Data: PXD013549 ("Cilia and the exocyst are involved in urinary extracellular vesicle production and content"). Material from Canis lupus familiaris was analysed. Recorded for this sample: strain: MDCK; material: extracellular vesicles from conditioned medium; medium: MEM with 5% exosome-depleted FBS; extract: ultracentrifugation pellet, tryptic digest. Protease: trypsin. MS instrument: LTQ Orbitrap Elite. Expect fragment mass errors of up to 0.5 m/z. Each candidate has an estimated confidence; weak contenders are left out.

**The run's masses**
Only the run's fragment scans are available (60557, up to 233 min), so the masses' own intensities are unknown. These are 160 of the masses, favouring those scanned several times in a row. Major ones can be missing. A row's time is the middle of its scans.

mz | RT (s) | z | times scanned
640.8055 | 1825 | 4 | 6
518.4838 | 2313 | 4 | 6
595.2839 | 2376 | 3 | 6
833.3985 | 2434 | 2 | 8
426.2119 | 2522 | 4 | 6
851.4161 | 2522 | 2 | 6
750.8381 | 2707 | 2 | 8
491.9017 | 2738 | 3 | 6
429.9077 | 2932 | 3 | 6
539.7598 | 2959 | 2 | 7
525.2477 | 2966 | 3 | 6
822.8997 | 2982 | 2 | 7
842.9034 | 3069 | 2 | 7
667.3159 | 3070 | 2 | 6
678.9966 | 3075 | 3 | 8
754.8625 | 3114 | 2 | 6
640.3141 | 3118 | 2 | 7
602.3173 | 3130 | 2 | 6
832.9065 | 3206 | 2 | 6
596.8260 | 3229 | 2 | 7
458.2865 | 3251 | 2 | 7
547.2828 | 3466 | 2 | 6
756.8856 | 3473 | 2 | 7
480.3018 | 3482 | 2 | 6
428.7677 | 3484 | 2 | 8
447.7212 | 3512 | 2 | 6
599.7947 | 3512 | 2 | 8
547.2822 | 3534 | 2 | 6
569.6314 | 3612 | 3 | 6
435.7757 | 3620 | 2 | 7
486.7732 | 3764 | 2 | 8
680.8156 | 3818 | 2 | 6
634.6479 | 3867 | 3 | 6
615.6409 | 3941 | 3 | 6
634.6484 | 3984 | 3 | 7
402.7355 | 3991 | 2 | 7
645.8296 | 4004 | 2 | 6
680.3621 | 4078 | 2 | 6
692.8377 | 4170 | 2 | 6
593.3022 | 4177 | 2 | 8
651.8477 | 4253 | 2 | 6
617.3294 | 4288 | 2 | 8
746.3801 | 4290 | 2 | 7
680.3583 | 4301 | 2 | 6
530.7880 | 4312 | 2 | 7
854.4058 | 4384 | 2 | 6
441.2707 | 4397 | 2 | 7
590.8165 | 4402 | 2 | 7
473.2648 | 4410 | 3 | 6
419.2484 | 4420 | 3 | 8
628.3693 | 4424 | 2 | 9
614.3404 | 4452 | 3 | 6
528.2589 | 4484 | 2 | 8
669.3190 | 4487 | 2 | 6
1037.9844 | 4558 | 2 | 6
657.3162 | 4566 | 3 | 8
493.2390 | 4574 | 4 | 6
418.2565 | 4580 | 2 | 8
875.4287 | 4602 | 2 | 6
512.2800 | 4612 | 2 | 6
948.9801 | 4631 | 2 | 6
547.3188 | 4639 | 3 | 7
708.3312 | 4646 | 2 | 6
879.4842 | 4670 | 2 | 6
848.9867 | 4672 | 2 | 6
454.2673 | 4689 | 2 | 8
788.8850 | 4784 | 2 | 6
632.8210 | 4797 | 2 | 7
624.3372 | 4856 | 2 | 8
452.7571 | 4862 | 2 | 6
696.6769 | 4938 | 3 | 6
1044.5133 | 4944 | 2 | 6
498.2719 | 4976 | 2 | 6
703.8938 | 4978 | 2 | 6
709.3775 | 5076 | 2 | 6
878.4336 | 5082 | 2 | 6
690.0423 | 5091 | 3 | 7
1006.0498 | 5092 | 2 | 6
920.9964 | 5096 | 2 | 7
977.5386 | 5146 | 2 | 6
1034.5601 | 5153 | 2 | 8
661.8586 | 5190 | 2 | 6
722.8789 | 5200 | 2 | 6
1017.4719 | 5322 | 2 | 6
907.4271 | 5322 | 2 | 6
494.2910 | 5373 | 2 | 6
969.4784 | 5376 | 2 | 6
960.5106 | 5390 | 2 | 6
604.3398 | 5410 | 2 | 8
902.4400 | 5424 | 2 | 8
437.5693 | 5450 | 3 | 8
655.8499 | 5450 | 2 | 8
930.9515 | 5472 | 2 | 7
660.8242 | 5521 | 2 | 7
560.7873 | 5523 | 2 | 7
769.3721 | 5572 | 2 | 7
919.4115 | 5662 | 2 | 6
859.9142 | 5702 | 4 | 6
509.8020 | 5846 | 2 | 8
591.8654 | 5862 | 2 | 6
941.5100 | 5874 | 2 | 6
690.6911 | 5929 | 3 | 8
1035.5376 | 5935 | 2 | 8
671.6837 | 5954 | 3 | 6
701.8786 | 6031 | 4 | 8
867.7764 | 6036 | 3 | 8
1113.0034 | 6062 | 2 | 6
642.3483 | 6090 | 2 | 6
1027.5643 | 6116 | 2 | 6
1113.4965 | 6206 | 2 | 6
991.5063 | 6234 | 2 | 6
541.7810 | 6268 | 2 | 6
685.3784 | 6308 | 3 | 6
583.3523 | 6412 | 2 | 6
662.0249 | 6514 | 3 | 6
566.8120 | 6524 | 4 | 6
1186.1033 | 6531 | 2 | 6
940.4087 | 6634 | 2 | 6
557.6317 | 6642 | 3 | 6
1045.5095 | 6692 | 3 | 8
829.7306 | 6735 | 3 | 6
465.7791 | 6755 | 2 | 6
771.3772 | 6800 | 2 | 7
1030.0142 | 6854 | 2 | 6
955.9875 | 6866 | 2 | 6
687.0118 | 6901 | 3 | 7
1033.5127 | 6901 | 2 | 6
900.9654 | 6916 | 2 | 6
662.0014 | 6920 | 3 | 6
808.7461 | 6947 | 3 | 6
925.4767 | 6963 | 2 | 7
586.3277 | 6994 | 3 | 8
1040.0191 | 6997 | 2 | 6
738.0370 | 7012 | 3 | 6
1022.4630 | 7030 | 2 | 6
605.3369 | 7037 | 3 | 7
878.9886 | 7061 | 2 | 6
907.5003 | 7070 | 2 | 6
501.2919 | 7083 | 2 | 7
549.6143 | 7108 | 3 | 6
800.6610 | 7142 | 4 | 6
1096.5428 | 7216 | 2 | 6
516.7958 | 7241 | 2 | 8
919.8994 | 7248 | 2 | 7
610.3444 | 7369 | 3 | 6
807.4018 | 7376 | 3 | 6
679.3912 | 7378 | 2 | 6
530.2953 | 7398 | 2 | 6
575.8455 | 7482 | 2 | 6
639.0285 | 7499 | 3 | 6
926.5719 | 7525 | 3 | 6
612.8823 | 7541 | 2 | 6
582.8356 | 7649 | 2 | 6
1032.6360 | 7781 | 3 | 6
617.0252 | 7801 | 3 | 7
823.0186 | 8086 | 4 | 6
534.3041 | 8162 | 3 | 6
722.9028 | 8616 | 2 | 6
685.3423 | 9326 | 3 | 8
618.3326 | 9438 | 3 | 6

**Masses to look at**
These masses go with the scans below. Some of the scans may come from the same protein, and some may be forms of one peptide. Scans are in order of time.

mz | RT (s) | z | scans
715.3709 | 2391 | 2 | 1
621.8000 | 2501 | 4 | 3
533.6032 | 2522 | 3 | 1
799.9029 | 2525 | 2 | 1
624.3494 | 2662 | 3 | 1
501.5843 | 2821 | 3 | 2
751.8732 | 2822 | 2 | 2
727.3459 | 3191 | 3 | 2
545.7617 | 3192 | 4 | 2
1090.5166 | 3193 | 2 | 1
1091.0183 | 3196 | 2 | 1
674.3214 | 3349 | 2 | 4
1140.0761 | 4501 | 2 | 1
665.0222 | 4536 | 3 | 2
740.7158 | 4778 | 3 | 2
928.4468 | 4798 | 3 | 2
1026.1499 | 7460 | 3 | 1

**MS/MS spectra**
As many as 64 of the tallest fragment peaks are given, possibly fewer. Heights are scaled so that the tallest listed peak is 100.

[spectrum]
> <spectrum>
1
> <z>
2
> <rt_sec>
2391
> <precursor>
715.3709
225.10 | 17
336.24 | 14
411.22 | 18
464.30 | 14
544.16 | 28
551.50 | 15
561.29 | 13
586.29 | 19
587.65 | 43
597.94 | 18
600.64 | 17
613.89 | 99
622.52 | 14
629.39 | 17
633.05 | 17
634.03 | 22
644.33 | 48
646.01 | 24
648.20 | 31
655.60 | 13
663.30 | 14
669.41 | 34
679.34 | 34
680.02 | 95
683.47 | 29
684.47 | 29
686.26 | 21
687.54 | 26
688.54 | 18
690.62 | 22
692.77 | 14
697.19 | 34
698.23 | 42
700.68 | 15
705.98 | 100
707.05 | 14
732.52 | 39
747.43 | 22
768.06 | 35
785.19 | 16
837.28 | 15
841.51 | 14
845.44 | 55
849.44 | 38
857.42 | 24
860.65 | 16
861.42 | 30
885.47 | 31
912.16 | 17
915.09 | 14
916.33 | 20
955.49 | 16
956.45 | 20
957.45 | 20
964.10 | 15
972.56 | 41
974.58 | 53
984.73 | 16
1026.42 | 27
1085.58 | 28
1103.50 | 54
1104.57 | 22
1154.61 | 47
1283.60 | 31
Leading candidate: AALAEEKNQAQEK [high, 99%]
Assignments: y(5)-NH3 (586.29), y(10)++ (587.65), y(11)++ (644.33), y(12)++ (680.02), y(7) (845.44), b(9) (955.49), y(8)-H2O (956.45), y(8)-NH3 (957.45), y(8) (974.58), b(10) (1026.42), y(9) (1103.50), y(9) 13C (1104.57), b(11) (1154.61), b(12) (1283.60)

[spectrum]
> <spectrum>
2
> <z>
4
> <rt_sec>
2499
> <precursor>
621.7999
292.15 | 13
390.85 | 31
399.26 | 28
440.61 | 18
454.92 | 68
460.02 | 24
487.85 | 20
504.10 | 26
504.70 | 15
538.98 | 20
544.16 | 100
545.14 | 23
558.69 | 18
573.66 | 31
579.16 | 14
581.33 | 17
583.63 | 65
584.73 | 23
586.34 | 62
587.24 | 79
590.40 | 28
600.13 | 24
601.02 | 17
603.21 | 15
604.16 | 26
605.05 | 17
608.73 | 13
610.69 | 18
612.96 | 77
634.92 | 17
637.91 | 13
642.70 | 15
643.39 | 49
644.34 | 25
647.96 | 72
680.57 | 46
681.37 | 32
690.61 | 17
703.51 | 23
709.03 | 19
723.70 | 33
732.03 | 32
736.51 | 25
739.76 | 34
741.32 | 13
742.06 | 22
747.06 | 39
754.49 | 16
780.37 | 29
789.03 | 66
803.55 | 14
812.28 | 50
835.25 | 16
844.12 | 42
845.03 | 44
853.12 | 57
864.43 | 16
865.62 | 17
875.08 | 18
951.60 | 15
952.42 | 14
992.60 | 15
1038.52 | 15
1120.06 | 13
Leading candidate: REEEVHQVC(cam)THSQQYQQAVK [high, 99%]
Assignments: b(6)++ (390.85), b(7)++ (454.92), b(4) (544.16), b(4) 13C (545.14), y(5) (573.66), y(10)++ or y(15)-H2O+++ (608.73), b(10)++ (634.92), b(5) (643.39), b(5) 13C (644.34), y(16)+++ (647.96), b(11)++ (703.51), b(17)+++ (723.70), y(6) (736.51), y(12)++ (739.76), b(12)++ (747.06), b(6) (780.37), y(13)++ (789.03), y(14)++ (853.12), y(7) (864.43), b(14)++ (875.08), y(8) (992.60), b(18)++ (1120.06)

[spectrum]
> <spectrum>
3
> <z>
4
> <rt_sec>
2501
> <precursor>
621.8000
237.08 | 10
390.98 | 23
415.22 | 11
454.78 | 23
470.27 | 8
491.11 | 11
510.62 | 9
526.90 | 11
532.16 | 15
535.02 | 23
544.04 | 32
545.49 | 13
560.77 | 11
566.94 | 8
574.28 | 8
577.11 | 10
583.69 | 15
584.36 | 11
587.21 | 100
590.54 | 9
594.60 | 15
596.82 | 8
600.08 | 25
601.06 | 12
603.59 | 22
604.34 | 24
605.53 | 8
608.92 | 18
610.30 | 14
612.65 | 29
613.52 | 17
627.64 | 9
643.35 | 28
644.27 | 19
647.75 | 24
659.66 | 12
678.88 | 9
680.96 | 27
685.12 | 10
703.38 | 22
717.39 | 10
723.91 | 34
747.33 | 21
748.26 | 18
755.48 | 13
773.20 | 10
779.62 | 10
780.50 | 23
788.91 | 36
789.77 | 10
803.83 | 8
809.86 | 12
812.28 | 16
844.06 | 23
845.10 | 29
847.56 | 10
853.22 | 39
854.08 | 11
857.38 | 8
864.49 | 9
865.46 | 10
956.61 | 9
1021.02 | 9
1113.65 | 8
The same precursor as scan 2 and at about the same time. Shared peaks include that scan's b(4), b(5), b(6)++, b(7)++, b(11)++, y(7), y(13)++ and y(14)++.
Leading candidate: REEEVHQVC(cam)THSQQYQQAVK [high, 99%]
Assignments: b(6)++ (390.98), b(3) (415.22), b(7)++ (454.78), b(4) (544.04), b(9)++ (584.36), b(5) (643.35), y(11)++ (659.66), b(11)++ (703.38), b(12)++ or b(18)+++ (747.33), y(13)++ (788.91), y(14)++ (853.22), y(7) (864.49), b(15)++ (956.61)

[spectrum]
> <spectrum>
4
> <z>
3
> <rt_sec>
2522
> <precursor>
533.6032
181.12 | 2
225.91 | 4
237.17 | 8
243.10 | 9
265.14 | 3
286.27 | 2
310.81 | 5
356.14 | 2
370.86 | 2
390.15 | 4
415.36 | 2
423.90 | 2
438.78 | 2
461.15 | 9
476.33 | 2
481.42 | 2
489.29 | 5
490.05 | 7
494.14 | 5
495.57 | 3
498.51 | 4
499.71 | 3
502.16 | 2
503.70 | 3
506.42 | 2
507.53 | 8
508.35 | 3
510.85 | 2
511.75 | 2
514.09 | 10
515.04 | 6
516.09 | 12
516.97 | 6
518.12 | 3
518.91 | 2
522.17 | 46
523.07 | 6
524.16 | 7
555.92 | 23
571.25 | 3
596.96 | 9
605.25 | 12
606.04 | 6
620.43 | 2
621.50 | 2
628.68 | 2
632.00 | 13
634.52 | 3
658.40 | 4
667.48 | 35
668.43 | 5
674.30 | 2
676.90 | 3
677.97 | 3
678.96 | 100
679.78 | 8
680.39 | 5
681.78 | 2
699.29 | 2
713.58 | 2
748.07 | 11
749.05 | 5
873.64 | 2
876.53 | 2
Leading candidate: NQFVPHPHAPGNQR [high, 98%]
Assignments: b(2) (243.10), a(4) (461.15), b(4) (489.29), y(10)++ (555.92), y(5) (571.25), y(11)++ (605.25), y(12)++ (678.96), y(8) (876.53)

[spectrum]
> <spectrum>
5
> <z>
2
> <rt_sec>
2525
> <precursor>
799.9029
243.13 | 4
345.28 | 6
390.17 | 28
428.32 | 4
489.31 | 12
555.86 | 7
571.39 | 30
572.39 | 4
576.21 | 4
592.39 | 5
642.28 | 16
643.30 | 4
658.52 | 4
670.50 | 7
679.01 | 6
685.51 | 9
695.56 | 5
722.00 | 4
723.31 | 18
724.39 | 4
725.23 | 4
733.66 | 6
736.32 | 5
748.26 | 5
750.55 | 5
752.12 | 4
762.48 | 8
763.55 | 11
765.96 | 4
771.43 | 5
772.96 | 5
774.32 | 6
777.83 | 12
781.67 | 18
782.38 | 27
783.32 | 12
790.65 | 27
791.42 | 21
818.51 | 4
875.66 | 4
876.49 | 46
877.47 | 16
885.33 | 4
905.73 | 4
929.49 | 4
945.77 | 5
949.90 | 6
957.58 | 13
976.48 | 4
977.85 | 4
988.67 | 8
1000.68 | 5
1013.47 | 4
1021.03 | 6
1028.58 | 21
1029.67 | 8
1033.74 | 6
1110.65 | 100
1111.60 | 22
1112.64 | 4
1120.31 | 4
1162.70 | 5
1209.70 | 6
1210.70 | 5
Same neutral mass as scan 4, in a different charge state and at about the same time. The peaks in common include scan 4's b(2), b(4), y(5), y(8), y(10)++ and y(12)++.
Leading candidate: NQFVPHPHAPGNQR [high, 99%]
Assignments: b(2) (243.13), b(3) (390.17), b(4) (489.31), y(10)++ (555.86), y(5) (571.39), y(5) 13C (572.39), y(6) (642.28), y(6) 13C (643.30), y(12)++ (679.01), b(6) (723.31), b(6) 13C (724.39), y(7)-NH3 (762.48), y(8) (876.49), y(8) 13C (877.47), a(8) (929.49), b(8) (957.58), y(9) (1013.47), b(9) (1028.58), b(9) 13C (1029.67), y(10) (1110.65), y(10) 13C (1111.60), y(11) (1209.70), y(11) 13C (1210.70)

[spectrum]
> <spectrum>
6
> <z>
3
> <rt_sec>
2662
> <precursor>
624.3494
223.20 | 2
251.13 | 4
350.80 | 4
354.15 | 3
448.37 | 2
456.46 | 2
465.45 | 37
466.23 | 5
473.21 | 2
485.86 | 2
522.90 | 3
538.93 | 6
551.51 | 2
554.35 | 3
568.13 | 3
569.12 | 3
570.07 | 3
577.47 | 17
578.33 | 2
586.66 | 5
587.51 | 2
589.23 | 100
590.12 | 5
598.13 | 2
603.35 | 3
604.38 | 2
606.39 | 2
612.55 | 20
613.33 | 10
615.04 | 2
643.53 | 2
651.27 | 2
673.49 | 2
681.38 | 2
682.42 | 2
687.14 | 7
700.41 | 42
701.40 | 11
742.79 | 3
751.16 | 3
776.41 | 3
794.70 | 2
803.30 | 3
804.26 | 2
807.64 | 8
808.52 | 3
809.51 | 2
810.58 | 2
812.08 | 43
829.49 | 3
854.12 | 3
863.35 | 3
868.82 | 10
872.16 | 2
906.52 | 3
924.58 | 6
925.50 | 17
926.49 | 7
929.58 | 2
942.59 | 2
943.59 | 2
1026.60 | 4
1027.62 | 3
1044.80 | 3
Leading candidate: QEIQSLKDTKPQVQTK [high, 99%]
Assignments: b(3)-NH3 (354.15), y(8)++ (465.45), b(10)-H2O++ (577.47), y(5) (603.35), y(11)++ (643.53), b(6)-H2O (681.38), y(12)++ (687.14), y(6) (700.41), y(6) 13C (701.40), y(13)++ (751.16), y(14)++ (807.64), b(14)++ (812.08), b(8)-NH3 (925.50), b(8)-NH3 13C (926.49), y(8) (929.58), b(8) (942.59)

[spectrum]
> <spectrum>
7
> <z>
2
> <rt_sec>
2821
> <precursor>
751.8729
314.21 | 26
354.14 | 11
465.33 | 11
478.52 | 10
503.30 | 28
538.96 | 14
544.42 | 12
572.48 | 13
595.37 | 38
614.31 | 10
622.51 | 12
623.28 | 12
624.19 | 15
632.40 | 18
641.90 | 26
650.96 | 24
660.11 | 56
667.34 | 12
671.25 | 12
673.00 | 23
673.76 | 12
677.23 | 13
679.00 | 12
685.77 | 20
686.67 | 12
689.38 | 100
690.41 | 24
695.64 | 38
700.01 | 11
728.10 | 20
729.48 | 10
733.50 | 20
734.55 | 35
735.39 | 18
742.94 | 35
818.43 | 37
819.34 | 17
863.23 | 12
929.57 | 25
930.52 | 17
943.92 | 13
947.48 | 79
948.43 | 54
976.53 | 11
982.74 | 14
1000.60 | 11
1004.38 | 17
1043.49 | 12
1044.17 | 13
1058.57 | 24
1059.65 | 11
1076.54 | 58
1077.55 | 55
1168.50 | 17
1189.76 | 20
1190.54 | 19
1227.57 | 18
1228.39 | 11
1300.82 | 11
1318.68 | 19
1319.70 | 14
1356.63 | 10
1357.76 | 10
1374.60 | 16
Leading candidate: LAELEEEGEAREK [high, 99%]
Assignments: b(3) (314.21), y(4) (503.30), y(9)++ (538.96), y(10)++ (595.37), y(5)-H2O or b(11)++ (614.31), y(5) (632.40), y(11)++ (660.11), b(6)-H2O (667.34), b(12)++ (679.00), y(6) (689.38), y(6) 13C (690.41), y(12)++ (695.64), precursor-H2O++ (742.94), y(7) (818.43), y(7) 13C (819.34), y(8) (947.48), y(8) 13C (948.43), b(9) (1000.60), a(10) (1043.49), y(9) (1076.54), b(11) (1227.57), b(11) 13C (1228.39), y(11) (1318.68), y(11) 13C (1319.70), b(12) (1356.63), b(12) 13C (1357.76)

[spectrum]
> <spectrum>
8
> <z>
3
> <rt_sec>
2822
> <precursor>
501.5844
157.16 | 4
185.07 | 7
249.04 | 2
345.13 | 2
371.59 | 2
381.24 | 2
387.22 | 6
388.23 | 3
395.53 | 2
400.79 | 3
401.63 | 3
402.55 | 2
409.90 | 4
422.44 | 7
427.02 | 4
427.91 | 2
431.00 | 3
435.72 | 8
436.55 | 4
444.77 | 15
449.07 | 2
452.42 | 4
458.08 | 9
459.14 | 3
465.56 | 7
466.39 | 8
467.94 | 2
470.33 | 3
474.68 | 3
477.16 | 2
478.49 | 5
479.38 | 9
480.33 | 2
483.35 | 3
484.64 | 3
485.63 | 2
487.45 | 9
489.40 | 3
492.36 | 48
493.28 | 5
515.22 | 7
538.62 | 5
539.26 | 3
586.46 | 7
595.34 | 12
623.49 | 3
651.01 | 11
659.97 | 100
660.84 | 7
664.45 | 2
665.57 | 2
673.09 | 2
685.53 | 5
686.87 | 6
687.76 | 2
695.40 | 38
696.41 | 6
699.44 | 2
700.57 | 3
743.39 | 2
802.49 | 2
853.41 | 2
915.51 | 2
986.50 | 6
The same neutral mass as scan 7, at another charge and at about the same time. The peaks in common include scan 7's y(10)++, y(11)++ and y(12)++.
Leading candidate: LAELEEEGEAREK [high, 99%]
Assignments: a(2) (157.16), b(2) (185.07), y(7)++ (409.90), y(12)-H2O+++ (458.08), y(10)++ (595.34), y(11)-H2O++ (651.01), y(11)++ (659.97), b(6) (685.53), y(12)++ (695.40)

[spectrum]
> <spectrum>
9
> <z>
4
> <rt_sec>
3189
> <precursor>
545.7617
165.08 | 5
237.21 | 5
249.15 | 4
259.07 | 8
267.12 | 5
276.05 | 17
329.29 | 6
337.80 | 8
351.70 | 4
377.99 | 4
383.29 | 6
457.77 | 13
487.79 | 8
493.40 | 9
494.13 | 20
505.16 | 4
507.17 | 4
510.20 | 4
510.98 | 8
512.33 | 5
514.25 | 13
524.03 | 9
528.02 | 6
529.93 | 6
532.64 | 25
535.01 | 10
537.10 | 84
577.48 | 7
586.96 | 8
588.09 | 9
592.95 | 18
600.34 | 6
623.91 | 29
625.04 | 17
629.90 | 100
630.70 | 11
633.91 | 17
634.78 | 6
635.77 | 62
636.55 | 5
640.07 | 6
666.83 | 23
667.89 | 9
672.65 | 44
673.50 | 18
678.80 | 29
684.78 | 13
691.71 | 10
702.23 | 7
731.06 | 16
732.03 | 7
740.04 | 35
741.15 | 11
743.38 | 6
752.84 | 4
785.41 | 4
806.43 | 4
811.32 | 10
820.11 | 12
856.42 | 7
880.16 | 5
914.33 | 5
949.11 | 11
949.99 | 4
Leading candidate: FQEHC(cam)PDLERQEVEVHK [high, 99%]
Assignments: b(2)-NH3 (259.07), y(2)-NH3 (267.12), b(2) (276.05), b(5)++ (351.70), y(3) (383.29), b(7)++ (457.77), y(4) (512.33), b(8)++ or a(4) (514.25), b(12)+++ or b(4)-H2O (524.03), y(9)++ (577.48), y(14)+++ (592.95), y(15)-H2O+++ (629.90), y(10)++ (633.91), y(15)+++ (635.77), b(16)+++ or y(16)+++ (678.80), y(11)++ (691.71), b(5) (702.23), y(12)-H2O++ (731.06), y(12)++ (740.04), b(12)++ (785.41), y(13)++ (820.11), b(7) (914.33), b(15)++ (949.11)

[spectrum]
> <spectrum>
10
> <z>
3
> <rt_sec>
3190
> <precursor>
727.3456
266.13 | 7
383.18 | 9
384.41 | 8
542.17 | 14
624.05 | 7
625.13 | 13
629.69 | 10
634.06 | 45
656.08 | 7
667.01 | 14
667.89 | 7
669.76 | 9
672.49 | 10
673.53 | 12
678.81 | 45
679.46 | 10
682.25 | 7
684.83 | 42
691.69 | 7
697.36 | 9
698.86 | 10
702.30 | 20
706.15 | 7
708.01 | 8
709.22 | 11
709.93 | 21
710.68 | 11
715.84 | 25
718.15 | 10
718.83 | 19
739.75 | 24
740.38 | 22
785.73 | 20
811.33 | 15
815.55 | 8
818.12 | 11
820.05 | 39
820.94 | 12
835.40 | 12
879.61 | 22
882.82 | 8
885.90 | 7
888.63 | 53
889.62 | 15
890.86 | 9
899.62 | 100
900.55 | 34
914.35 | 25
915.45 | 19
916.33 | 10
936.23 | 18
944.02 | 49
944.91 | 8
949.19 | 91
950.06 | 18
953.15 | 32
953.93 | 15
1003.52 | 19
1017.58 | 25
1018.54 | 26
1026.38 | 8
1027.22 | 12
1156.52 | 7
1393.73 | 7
The same neutral mass as scan 9, at another charge and at about the same time. Recurring here: that scan's b(7), b(12)++, b(15)++, y(3), y(10)++, y(11)++, y(12)++ and y(13)++.
Leading candidate: FQEHC(cam)PDLERQEVEVHK [high, 99%]
Assignments: y(2)-H2O (266.13), y(3) (383.18), b(4) (542.17), y(10)++ (634.06), b(16)+++ or y(16)+++ (678.81), y(11)-H2O++ (682.25), y(11)++ (691.69), b(5) (702.30), y(12)++ (739.75), y(6) (740.38), b(12)++ (785.73), y(13)++ (820.05), y(14)-H2O++ (879.61), y(14)++ (888.63), b(14)++ (899.62), b(7) (914.35), y(15)-H2O++ (944.02), b(15)++ (949.19), y(15)++ (953.15), b(9) (1156.52)

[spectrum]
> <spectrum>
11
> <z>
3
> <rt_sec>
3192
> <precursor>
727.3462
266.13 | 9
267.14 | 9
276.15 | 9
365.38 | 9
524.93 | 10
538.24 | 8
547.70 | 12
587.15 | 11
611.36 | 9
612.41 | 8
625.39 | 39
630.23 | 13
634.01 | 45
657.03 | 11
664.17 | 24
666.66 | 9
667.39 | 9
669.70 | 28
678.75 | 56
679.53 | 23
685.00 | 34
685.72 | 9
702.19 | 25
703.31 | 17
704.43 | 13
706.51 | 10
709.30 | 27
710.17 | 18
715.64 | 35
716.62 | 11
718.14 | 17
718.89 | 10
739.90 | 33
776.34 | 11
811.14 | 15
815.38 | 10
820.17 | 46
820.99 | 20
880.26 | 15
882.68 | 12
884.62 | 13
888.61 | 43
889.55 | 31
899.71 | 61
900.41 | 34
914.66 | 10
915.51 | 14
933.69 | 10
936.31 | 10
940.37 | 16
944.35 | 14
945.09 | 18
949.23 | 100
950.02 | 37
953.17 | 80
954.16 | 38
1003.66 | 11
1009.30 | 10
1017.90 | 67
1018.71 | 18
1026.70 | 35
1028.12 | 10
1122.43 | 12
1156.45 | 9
The same neutral mass as scan 9, in a different charge state and at about the same time. Recurring here: that scan's b(2), b(5), b(15)++, y(10)++, y(12)++ and y(13)++.
Leading candidate: FQEHC(cam)PDLERQEVEVHK [high, 99%]
Assignments: y(2)-H2O (266.13), b(2) (276.15), y(5) (611.36), y(10)++ (634.01), b(10)++ (657.03), b(16)+++ or y(16)+++ (678.75), b(5) (702.19), y(12)++ (739.90), y(13)++ (820.17), y(14)++ (888.61), b(14)++ (899.71), b(15)++ (949.23), y(15)++ (953.17), b(16)++ (1017.90), b(9) (1156.45)

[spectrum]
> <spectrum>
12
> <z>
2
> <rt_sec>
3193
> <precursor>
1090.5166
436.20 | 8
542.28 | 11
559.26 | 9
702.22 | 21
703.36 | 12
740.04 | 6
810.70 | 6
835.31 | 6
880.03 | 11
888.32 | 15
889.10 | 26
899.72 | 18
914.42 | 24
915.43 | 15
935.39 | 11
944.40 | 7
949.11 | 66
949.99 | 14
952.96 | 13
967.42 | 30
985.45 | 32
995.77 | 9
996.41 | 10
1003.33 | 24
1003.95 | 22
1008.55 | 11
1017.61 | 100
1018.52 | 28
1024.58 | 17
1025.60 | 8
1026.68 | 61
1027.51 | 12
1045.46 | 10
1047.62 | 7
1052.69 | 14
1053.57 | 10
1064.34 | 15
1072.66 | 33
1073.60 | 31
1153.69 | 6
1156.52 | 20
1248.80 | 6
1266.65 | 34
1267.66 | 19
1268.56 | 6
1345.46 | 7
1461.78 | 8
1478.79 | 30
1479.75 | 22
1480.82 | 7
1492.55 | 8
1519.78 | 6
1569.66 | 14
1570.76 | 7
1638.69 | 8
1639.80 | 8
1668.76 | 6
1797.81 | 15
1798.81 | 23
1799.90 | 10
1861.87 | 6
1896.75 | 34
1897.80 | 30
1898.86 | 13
Same neutral mass as scan 9, in a different charge state and at about the same time. Shared peaks include scan 9's b(5), b(7), b(15)++ and y(12)++.
Leading candidate: FQEHC(cam)PDLERQEVEVHK [high, 99%]
Assignments: b(4) (542.28), b(5) (702.22), b(5) 13C (703.36), y(12)++ (740.04), b(14)++ (899.72), b(7) (914.42), b(7) 13C (915.43), b(15)++ (949.11), y(15)++ (952.96), y(8) (1024.58), y(8) 13C (1025.60), y(9) (1153.69), b(9) (1156.52), y(10)-H2O (1248.80), y(10) (1266.65), y(10) 13C (1267.66), y(12)-NH3 (1461.78), y(12) (1478.79), y(12) 13C (1479.75), b(12) (1569.66), b(12) 13C (1570.76), y(13) (1638.69), y(13) 13C (1639.80), b(13) (1668.76), b(14) (1797.81), b(15) (1896.75), b(15) 13C (1897.80)

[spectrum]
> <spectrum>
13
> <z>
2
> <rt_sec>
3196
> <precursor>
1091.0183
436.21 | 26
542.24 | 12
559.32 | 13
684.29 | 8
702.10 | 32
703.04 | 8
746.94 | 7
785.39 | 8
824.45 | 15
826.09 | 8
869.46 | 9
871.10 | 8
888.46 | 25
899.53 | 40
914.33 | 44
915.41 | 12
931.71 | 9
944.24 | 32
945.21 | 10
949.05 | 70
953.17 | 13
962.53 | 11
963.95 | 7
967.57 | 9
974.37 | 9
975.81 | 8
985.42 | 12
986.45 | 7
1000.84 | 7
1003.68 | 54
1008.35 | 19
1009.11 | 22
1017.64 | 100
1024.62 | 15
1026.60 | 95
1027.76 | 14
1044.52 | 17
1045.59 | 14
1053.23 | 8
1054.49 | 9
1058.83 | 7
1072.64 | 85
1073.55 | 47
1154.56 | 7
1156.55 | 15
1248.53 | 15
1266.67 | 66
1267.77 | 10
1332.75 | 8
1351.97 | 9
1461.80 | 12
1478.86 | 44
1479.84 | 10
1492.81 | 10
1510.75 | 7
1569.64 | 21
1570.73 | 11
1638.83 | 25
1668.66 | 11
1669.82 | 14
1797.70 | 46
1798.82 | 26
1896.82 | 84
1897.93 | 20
Leading candidate: FQEHC(cam)PDLERQEVEVHK selected as M+1 [high, 99%]
Assignments: b(4) (542.24), b(5)-H2O (684.29), b(5) (702.10), b(5) 13C (703.04), b(12)++ (785.39), b(13)-H2O++ (826.09), y(14)++ (888.46), b(14)++ (899.53), b(7) (914.33), b(7) 13C (915.41), b(15)++ (949.05), y(15)++ (953.17), y(8) (1024.62), b(9) (1156.55), y(10) (1266.67), y(10) 13C (1267.77), y(12)-NH3 (1461.80), y(12) (1478.86), y(12) 13C (1479.84), b(12) (1569.64), b(12) 13C (1570.73), y(13) (1638.83), b(13) (1668.66), b(14) (1797.70), b(14) 13C (1798.82), b(15) (1896.82), b(15) 13C (1897.93)

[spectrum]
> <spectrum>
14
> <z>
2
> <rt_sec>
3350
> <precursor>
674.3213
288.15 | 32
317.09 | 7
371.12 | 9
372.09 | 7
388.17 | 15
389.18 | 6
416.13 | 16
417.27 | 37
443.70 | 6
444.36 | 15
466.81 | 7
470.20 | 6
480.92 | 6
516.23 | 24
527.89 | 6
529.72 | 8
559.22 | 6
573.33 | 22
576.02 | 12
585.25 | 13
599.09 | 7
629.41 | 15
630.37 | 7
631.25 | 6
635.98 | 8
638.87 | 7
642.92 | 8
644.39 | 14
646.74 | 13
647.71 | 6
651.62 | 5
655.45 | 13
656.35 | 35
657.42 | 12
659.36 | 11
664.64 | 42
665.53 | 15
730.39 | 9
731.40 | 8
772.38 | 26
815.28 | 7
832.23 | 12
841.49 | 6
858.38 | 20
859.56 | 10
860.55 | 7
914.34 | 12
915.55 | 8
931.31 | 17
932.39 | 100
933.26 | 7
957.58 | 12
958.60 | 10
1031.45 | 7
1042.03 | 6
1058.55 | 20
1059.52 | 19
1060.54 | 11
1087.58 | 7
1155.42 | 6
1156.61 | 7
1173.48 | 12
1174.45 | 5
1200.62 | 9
Leading candidate: SDNVC(cam)QQVELR [high, 99%]
Assignments: y(2) (288.15), b(3) (317.09), a(4) (388.17), b(4) (416.13), y(3) (417.27), y(7)++ (466.81), y(4) (516.23), b(5)-NH3 (559.22), y(9)++ (573.33), b(5) (576.02), y(5) (644.39), y(6) (772.38), b(7)-NH3 (815.28), b(7) (832.23), b(8)-NH3 (914.34), b(8) (931.31), y(7) (932.39), y(7) 13C (933.26), y(8) (1031.45), b(10)-H2O (1155.42), b(10) (1173.48), b(10) 13C (1174.45)

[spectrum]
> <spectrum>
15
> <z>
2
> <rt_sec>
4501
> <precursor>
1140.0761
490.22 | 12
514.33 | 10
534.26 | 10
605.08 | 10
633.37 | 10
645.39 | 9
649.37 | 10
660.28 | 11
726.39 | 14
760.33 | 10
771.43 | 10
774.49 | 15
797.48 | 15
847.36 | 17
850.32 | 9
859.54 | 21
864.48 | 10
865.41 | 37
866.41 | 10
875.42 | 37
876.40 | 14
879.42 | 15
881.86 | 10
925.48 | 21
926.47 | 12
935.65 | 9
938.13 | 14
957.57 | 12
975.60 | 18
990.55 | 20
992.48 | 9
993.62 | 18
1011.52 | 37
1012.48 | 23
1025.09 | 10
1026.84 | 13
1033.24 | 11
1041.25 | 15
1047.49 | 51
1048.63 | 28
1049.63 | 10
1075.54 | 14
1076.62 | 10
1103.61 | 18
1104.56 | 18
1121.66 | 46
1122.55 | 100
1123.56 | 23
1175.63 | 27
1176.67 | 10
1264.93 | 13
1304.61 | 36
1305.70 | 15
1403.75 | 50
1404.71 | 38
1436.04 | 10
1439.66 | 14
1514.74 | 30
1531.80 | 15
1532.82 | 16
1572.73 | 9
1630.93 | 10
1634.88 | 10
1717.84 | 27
Leading candidate: VVFSESVQVEKGDTEQEIQK [high, 99%]
Assignments: a(5) (534.26), y(5) (645.39), b(6) (649.37), y(6) (774.49), y(15)++ or b(8)-NH3 (859.54), y(7) (875.42), b(8) (876.40), b(9)-H2O (957.57), b(9) (975.60), y(8) (990.55), y(18)++ (1041.25), y(9) (1047.49), y(9) 13C (1048.63), y(10) (1175.63), y(10) 13C (1176.67), y(11) (1304.61), y(11) 13C (1305.70), y(12) (1403.75), y(13)-NH3 (1514.74), y(13) (1531.80), y(13) 13C (1532.82), y(14) (1630.93), b(15) (1634.88), y(15) (1717.84)

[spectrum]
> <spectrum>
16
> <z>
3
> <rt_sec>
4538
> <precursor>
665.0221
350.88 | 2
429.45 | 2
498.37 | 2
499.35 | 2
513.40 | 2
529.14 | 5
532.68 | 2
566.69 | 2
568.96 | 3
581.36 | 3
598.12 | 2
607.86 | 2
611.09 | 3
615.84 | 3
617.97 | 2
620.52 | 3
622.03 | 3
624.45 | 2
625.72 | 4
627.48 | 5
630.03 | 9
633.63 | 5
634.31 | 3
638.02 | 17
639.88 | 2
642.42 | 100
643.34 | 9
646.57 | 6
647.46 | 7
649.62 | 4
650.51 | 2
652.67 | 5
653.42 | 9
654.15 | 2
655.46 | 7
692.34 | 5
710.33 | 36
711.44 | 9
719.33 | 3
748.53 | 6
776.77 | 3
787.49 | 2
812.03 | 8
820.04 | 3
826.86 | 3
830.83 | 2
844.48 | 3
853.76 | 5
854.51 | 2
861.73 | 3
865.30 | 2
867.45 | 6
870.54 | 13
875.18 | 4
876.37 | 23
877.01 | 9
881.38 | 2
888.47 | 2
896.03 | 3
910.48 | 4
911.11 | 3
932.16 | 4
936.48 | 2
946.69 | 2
Leading candidate: EIVRPDPEAEREVANLR [high, 99%]
Assignments: b(11)-H2O++ (638.02), y(11)++ (642.42), b(6) (710.33), y(13)++ (748.53), y(15)++ (876.37), b(8) (936.48)

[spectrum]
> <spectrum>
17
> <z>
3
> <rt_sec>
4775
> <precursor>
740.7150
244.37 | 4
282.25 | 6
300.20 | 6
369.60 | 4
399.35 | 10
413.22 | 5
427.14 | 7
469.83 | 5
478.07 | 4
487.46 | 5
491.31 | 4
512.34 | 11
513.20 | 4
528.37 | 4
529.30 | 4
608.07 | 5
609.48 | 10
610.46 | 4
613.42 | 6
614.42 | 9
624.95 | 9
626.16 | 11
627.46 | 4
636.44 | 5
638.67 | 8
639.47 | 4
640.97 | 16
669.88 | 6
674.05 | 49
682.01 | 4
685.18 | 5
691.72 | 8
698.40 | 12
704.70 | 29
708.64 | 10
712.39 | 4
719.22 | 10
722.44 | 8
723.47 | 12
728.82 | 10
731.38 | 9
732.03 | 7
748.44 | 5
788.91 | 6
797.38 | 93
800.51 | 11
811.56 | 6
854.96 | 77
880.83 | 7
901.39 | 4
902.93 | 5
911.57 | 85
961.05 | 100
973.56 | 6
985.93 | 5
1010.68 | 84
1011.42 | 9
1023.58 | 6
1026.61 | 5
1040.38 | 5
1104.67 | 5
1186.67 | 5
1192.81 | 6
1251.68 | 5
Leading candidate: SIVVIDPDTGRELSPEEAHR [high, 99%]
Assignments: b(3)-H2O (282.25), b(3) (300.20), b(4) (399.35), y(7)++ (413.22), y(8)++ (469.83), y(4) or b(5) (512.34), b(6)-H2O (609.48), b(6)-H2O 13C (610.46), b(6) (627.46), y(11)++ (640.97), y(18)+++ (674.05), y(12)++ (691.72), b(13)++ (698.40), y(14)++ (797.38), y(15)++ or b(16)++ (854.96), y(16)++ (911.57), y(17)++ (961.05), y(18)++ (1010.68), b(19)++ (1023.58)

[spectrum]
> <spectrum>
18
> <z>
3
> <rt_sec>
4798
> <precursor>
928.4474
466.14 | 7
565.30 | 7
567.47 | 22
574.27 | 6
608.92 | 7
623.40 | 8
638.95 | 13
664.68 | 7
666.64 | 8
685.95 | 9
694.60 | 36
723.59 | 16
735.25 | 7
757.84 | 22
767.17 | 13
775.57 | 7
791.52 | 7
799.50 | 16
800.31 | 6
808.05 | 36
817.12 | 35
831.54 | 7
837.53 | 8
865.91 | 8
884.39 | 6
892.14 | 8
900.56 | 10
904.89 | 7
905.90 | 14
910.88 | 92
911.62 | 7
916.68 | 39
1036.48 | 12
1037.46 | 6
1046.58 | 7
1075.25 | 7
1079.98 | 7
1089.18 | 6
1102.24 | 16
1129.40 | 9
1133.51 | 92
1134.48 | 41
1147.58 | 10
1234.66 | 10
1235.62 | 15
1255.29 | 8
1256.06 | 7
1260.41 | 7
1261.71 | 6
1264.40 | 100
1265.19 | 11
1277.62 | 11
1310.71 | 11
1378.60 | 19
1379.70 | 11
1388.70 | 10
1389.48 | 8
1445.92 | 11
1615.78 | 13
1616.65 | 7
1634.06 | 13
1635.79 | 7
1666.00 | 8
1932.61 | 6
Leading candidate: QQPEVGASHETLQGSTPGSTVEETWK [fairly high, 90%]
Assignments: b(4)-NH3 (466.14), b(5)-NH3 (565.30), y(10)++ (567.47), b(13)-H2O++ (694.60), b(15)++ (775.57), y(6) (791.52), b(16)-H2O++ (817.12), y(17)-H2O++ (916.68), y(9) (1036.48), b(21)++ (1046.58), y(10) (1133.51), y(10) 13C (1134.48), y(11) (1234.66), y(24)-H2O++ (1255.29), y(24)++ (1264.40), b(12) (1277.62), y(13) (1378.60), y(13) 13C (1379.70)

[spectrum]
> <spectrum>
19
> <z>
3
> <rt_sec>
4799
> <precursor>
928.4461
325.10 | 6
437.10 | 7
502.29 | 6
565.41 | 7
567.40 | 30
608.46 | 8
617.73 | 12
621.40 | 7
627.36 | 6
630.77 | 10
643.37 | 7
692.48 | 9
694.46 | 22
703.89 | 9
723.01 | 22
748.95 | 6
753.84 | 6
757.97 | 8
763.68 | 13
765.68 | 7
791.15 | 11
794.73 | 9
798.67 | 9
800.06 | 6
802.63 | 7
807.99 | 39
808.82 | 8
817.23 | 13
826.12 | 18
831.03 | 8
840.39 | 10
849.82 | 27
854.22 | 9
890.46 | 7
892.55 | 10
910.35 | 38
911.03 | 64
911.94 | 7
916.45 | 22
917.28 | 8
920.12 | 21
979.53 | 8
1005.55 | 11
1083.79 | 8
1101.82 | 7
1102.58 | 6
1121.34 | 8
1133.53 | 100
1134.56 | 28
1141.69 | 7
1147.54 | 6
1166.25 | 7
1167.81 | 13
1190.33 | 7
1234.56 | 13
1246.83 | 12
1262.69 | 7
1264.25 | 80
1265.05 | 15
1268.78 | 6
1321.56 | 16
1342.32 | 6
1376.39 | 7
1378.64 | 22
Same precursor as scan 18 and at about the same time. Shared peaks include that scan's y(10), y(10)++, y(11), y(13) and y(24)++.
Leading candidate: QQPEVGASHETLQGSTPGSTVEETWK [fairly high, 90%]
Assignments: y(10)++ (567.40), y(11)++ (617.73), b(13)-H2O++ (694.46), b(14)-H2O++ (723.01), y(14)++ (753.84), b(16)++ (826.12), y(7) (892.55), b(9)-H2O or y(17)-H2O++ (916.45), y(8) (979.53), y(10) (1133.53), y(10) 13C (1134.56), b(11)-NH3 (1147.54), y(11) (1234.56), y(24)++ (1264.25), y(12) (1321.56), y(13) (1378.64)

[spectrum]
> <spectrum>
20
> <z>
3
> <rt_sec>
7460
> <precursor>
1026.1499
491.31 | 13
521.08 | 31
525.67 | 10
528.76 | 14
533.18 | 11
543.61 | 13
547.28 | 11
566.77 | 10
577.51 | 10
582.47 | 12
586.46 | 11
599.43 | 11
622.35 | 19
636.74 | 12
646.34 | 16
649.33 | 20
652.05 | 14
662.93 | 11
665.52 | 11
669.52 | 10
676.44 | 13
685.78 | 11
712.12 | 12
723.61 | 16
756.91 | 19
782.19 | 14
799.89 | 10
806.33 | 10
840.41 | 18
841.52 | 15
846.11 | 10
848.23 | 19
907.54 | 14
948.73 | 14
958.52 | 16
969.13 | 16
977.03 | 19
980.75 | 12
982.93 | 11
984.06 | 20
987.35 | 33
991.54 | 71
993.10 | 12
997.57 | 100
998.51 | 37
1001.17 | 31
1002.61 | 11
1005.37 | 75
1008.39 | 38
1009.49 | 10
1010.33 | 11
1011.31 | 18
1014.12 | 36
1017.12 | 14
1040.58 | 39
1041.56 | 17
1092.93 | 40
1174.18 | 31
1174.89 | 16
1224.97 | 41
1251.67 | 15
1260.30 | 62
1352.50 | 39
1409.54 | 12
Leading candidate: GWEALATYENQLTQDDTVPESGHALDSK selected as M+1 [fairly high, 85%]
Assignments: y(10)++ (521.08), y(5) (533.18), y(15)++ (799.89), b(17)++ (969.13), y(10) (1040.58), y(10) 13C (1041.56), y(20)++ (1092.93), y(21)++ (1174.18), b(21)++ (1174.89), y(22)++ (1224.97), y(23)++ (1260.30), y(25)++ (1352.50)

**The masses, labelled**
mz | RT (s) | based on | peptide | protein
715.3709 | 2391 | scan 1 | AALAEEKNQAQEK | PPL
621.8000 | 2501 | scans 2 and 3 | REEEVHQVC(cam)THSQQYQQAVK | PPL
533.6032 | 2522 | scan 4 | NQFVPHPHAPGNQR | MYO1E
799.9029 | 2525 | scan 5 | NQFVPHPHAPGNQR | MYO1E
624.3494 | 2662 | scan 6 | QEIQSLKDTKPQVQTK | PPL
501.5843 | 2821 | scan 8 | LAELEEEGEAREK | PPL
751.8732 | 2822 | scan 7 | LAELEEEGEAREK | PPL
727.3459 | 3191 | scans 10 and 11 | FQEHC(cam)PDLERQEVEVHK | PPL
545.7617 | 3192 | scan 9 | FQEHC(cam)PDLERQEVEVHK | PPL
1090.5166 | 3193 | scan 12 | FQEHC(cam)PDLERQEVEVHK | PPL
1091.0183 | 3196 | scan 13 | FQEHC(cam)PDLERQEVEVHK selected as M+1 | PPL
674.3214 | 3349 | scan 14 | SDNVC(cam)QQVELR | PPL
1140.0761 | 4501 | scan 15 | VVFSESVQVEKGDTEQEIQK | PPL
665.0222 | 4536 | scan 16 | EIVRPDPEAEREVANLR | PPL
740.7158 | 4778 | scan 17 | SIVVIDPDTGRELSPEEAHR | PPL
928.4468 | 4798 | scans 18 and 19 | QQPEVGASHETLQGSTPGSTVEETWK | PPL
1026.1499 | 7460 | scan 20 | GWEALATYENQLTQDDTVPESGHALDSK selected as M+1 | PPL

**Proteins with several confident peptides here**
- Scans 1, 2, 3, 6, 7, 8, 9, 10, 11, 12, 13, 14, 15, 16, 17, 18, 19 and 20: 11 peptides of Periplakin (PPL, A0A8I3P0I4). These scans cover residues 632-659, 698-714, 719-729, 788-807, 877-902, 1047-1059, 1184-1200, 1282-1297, 1435-1447, 1506-1525 and 1664-1683 of its 1763 residues.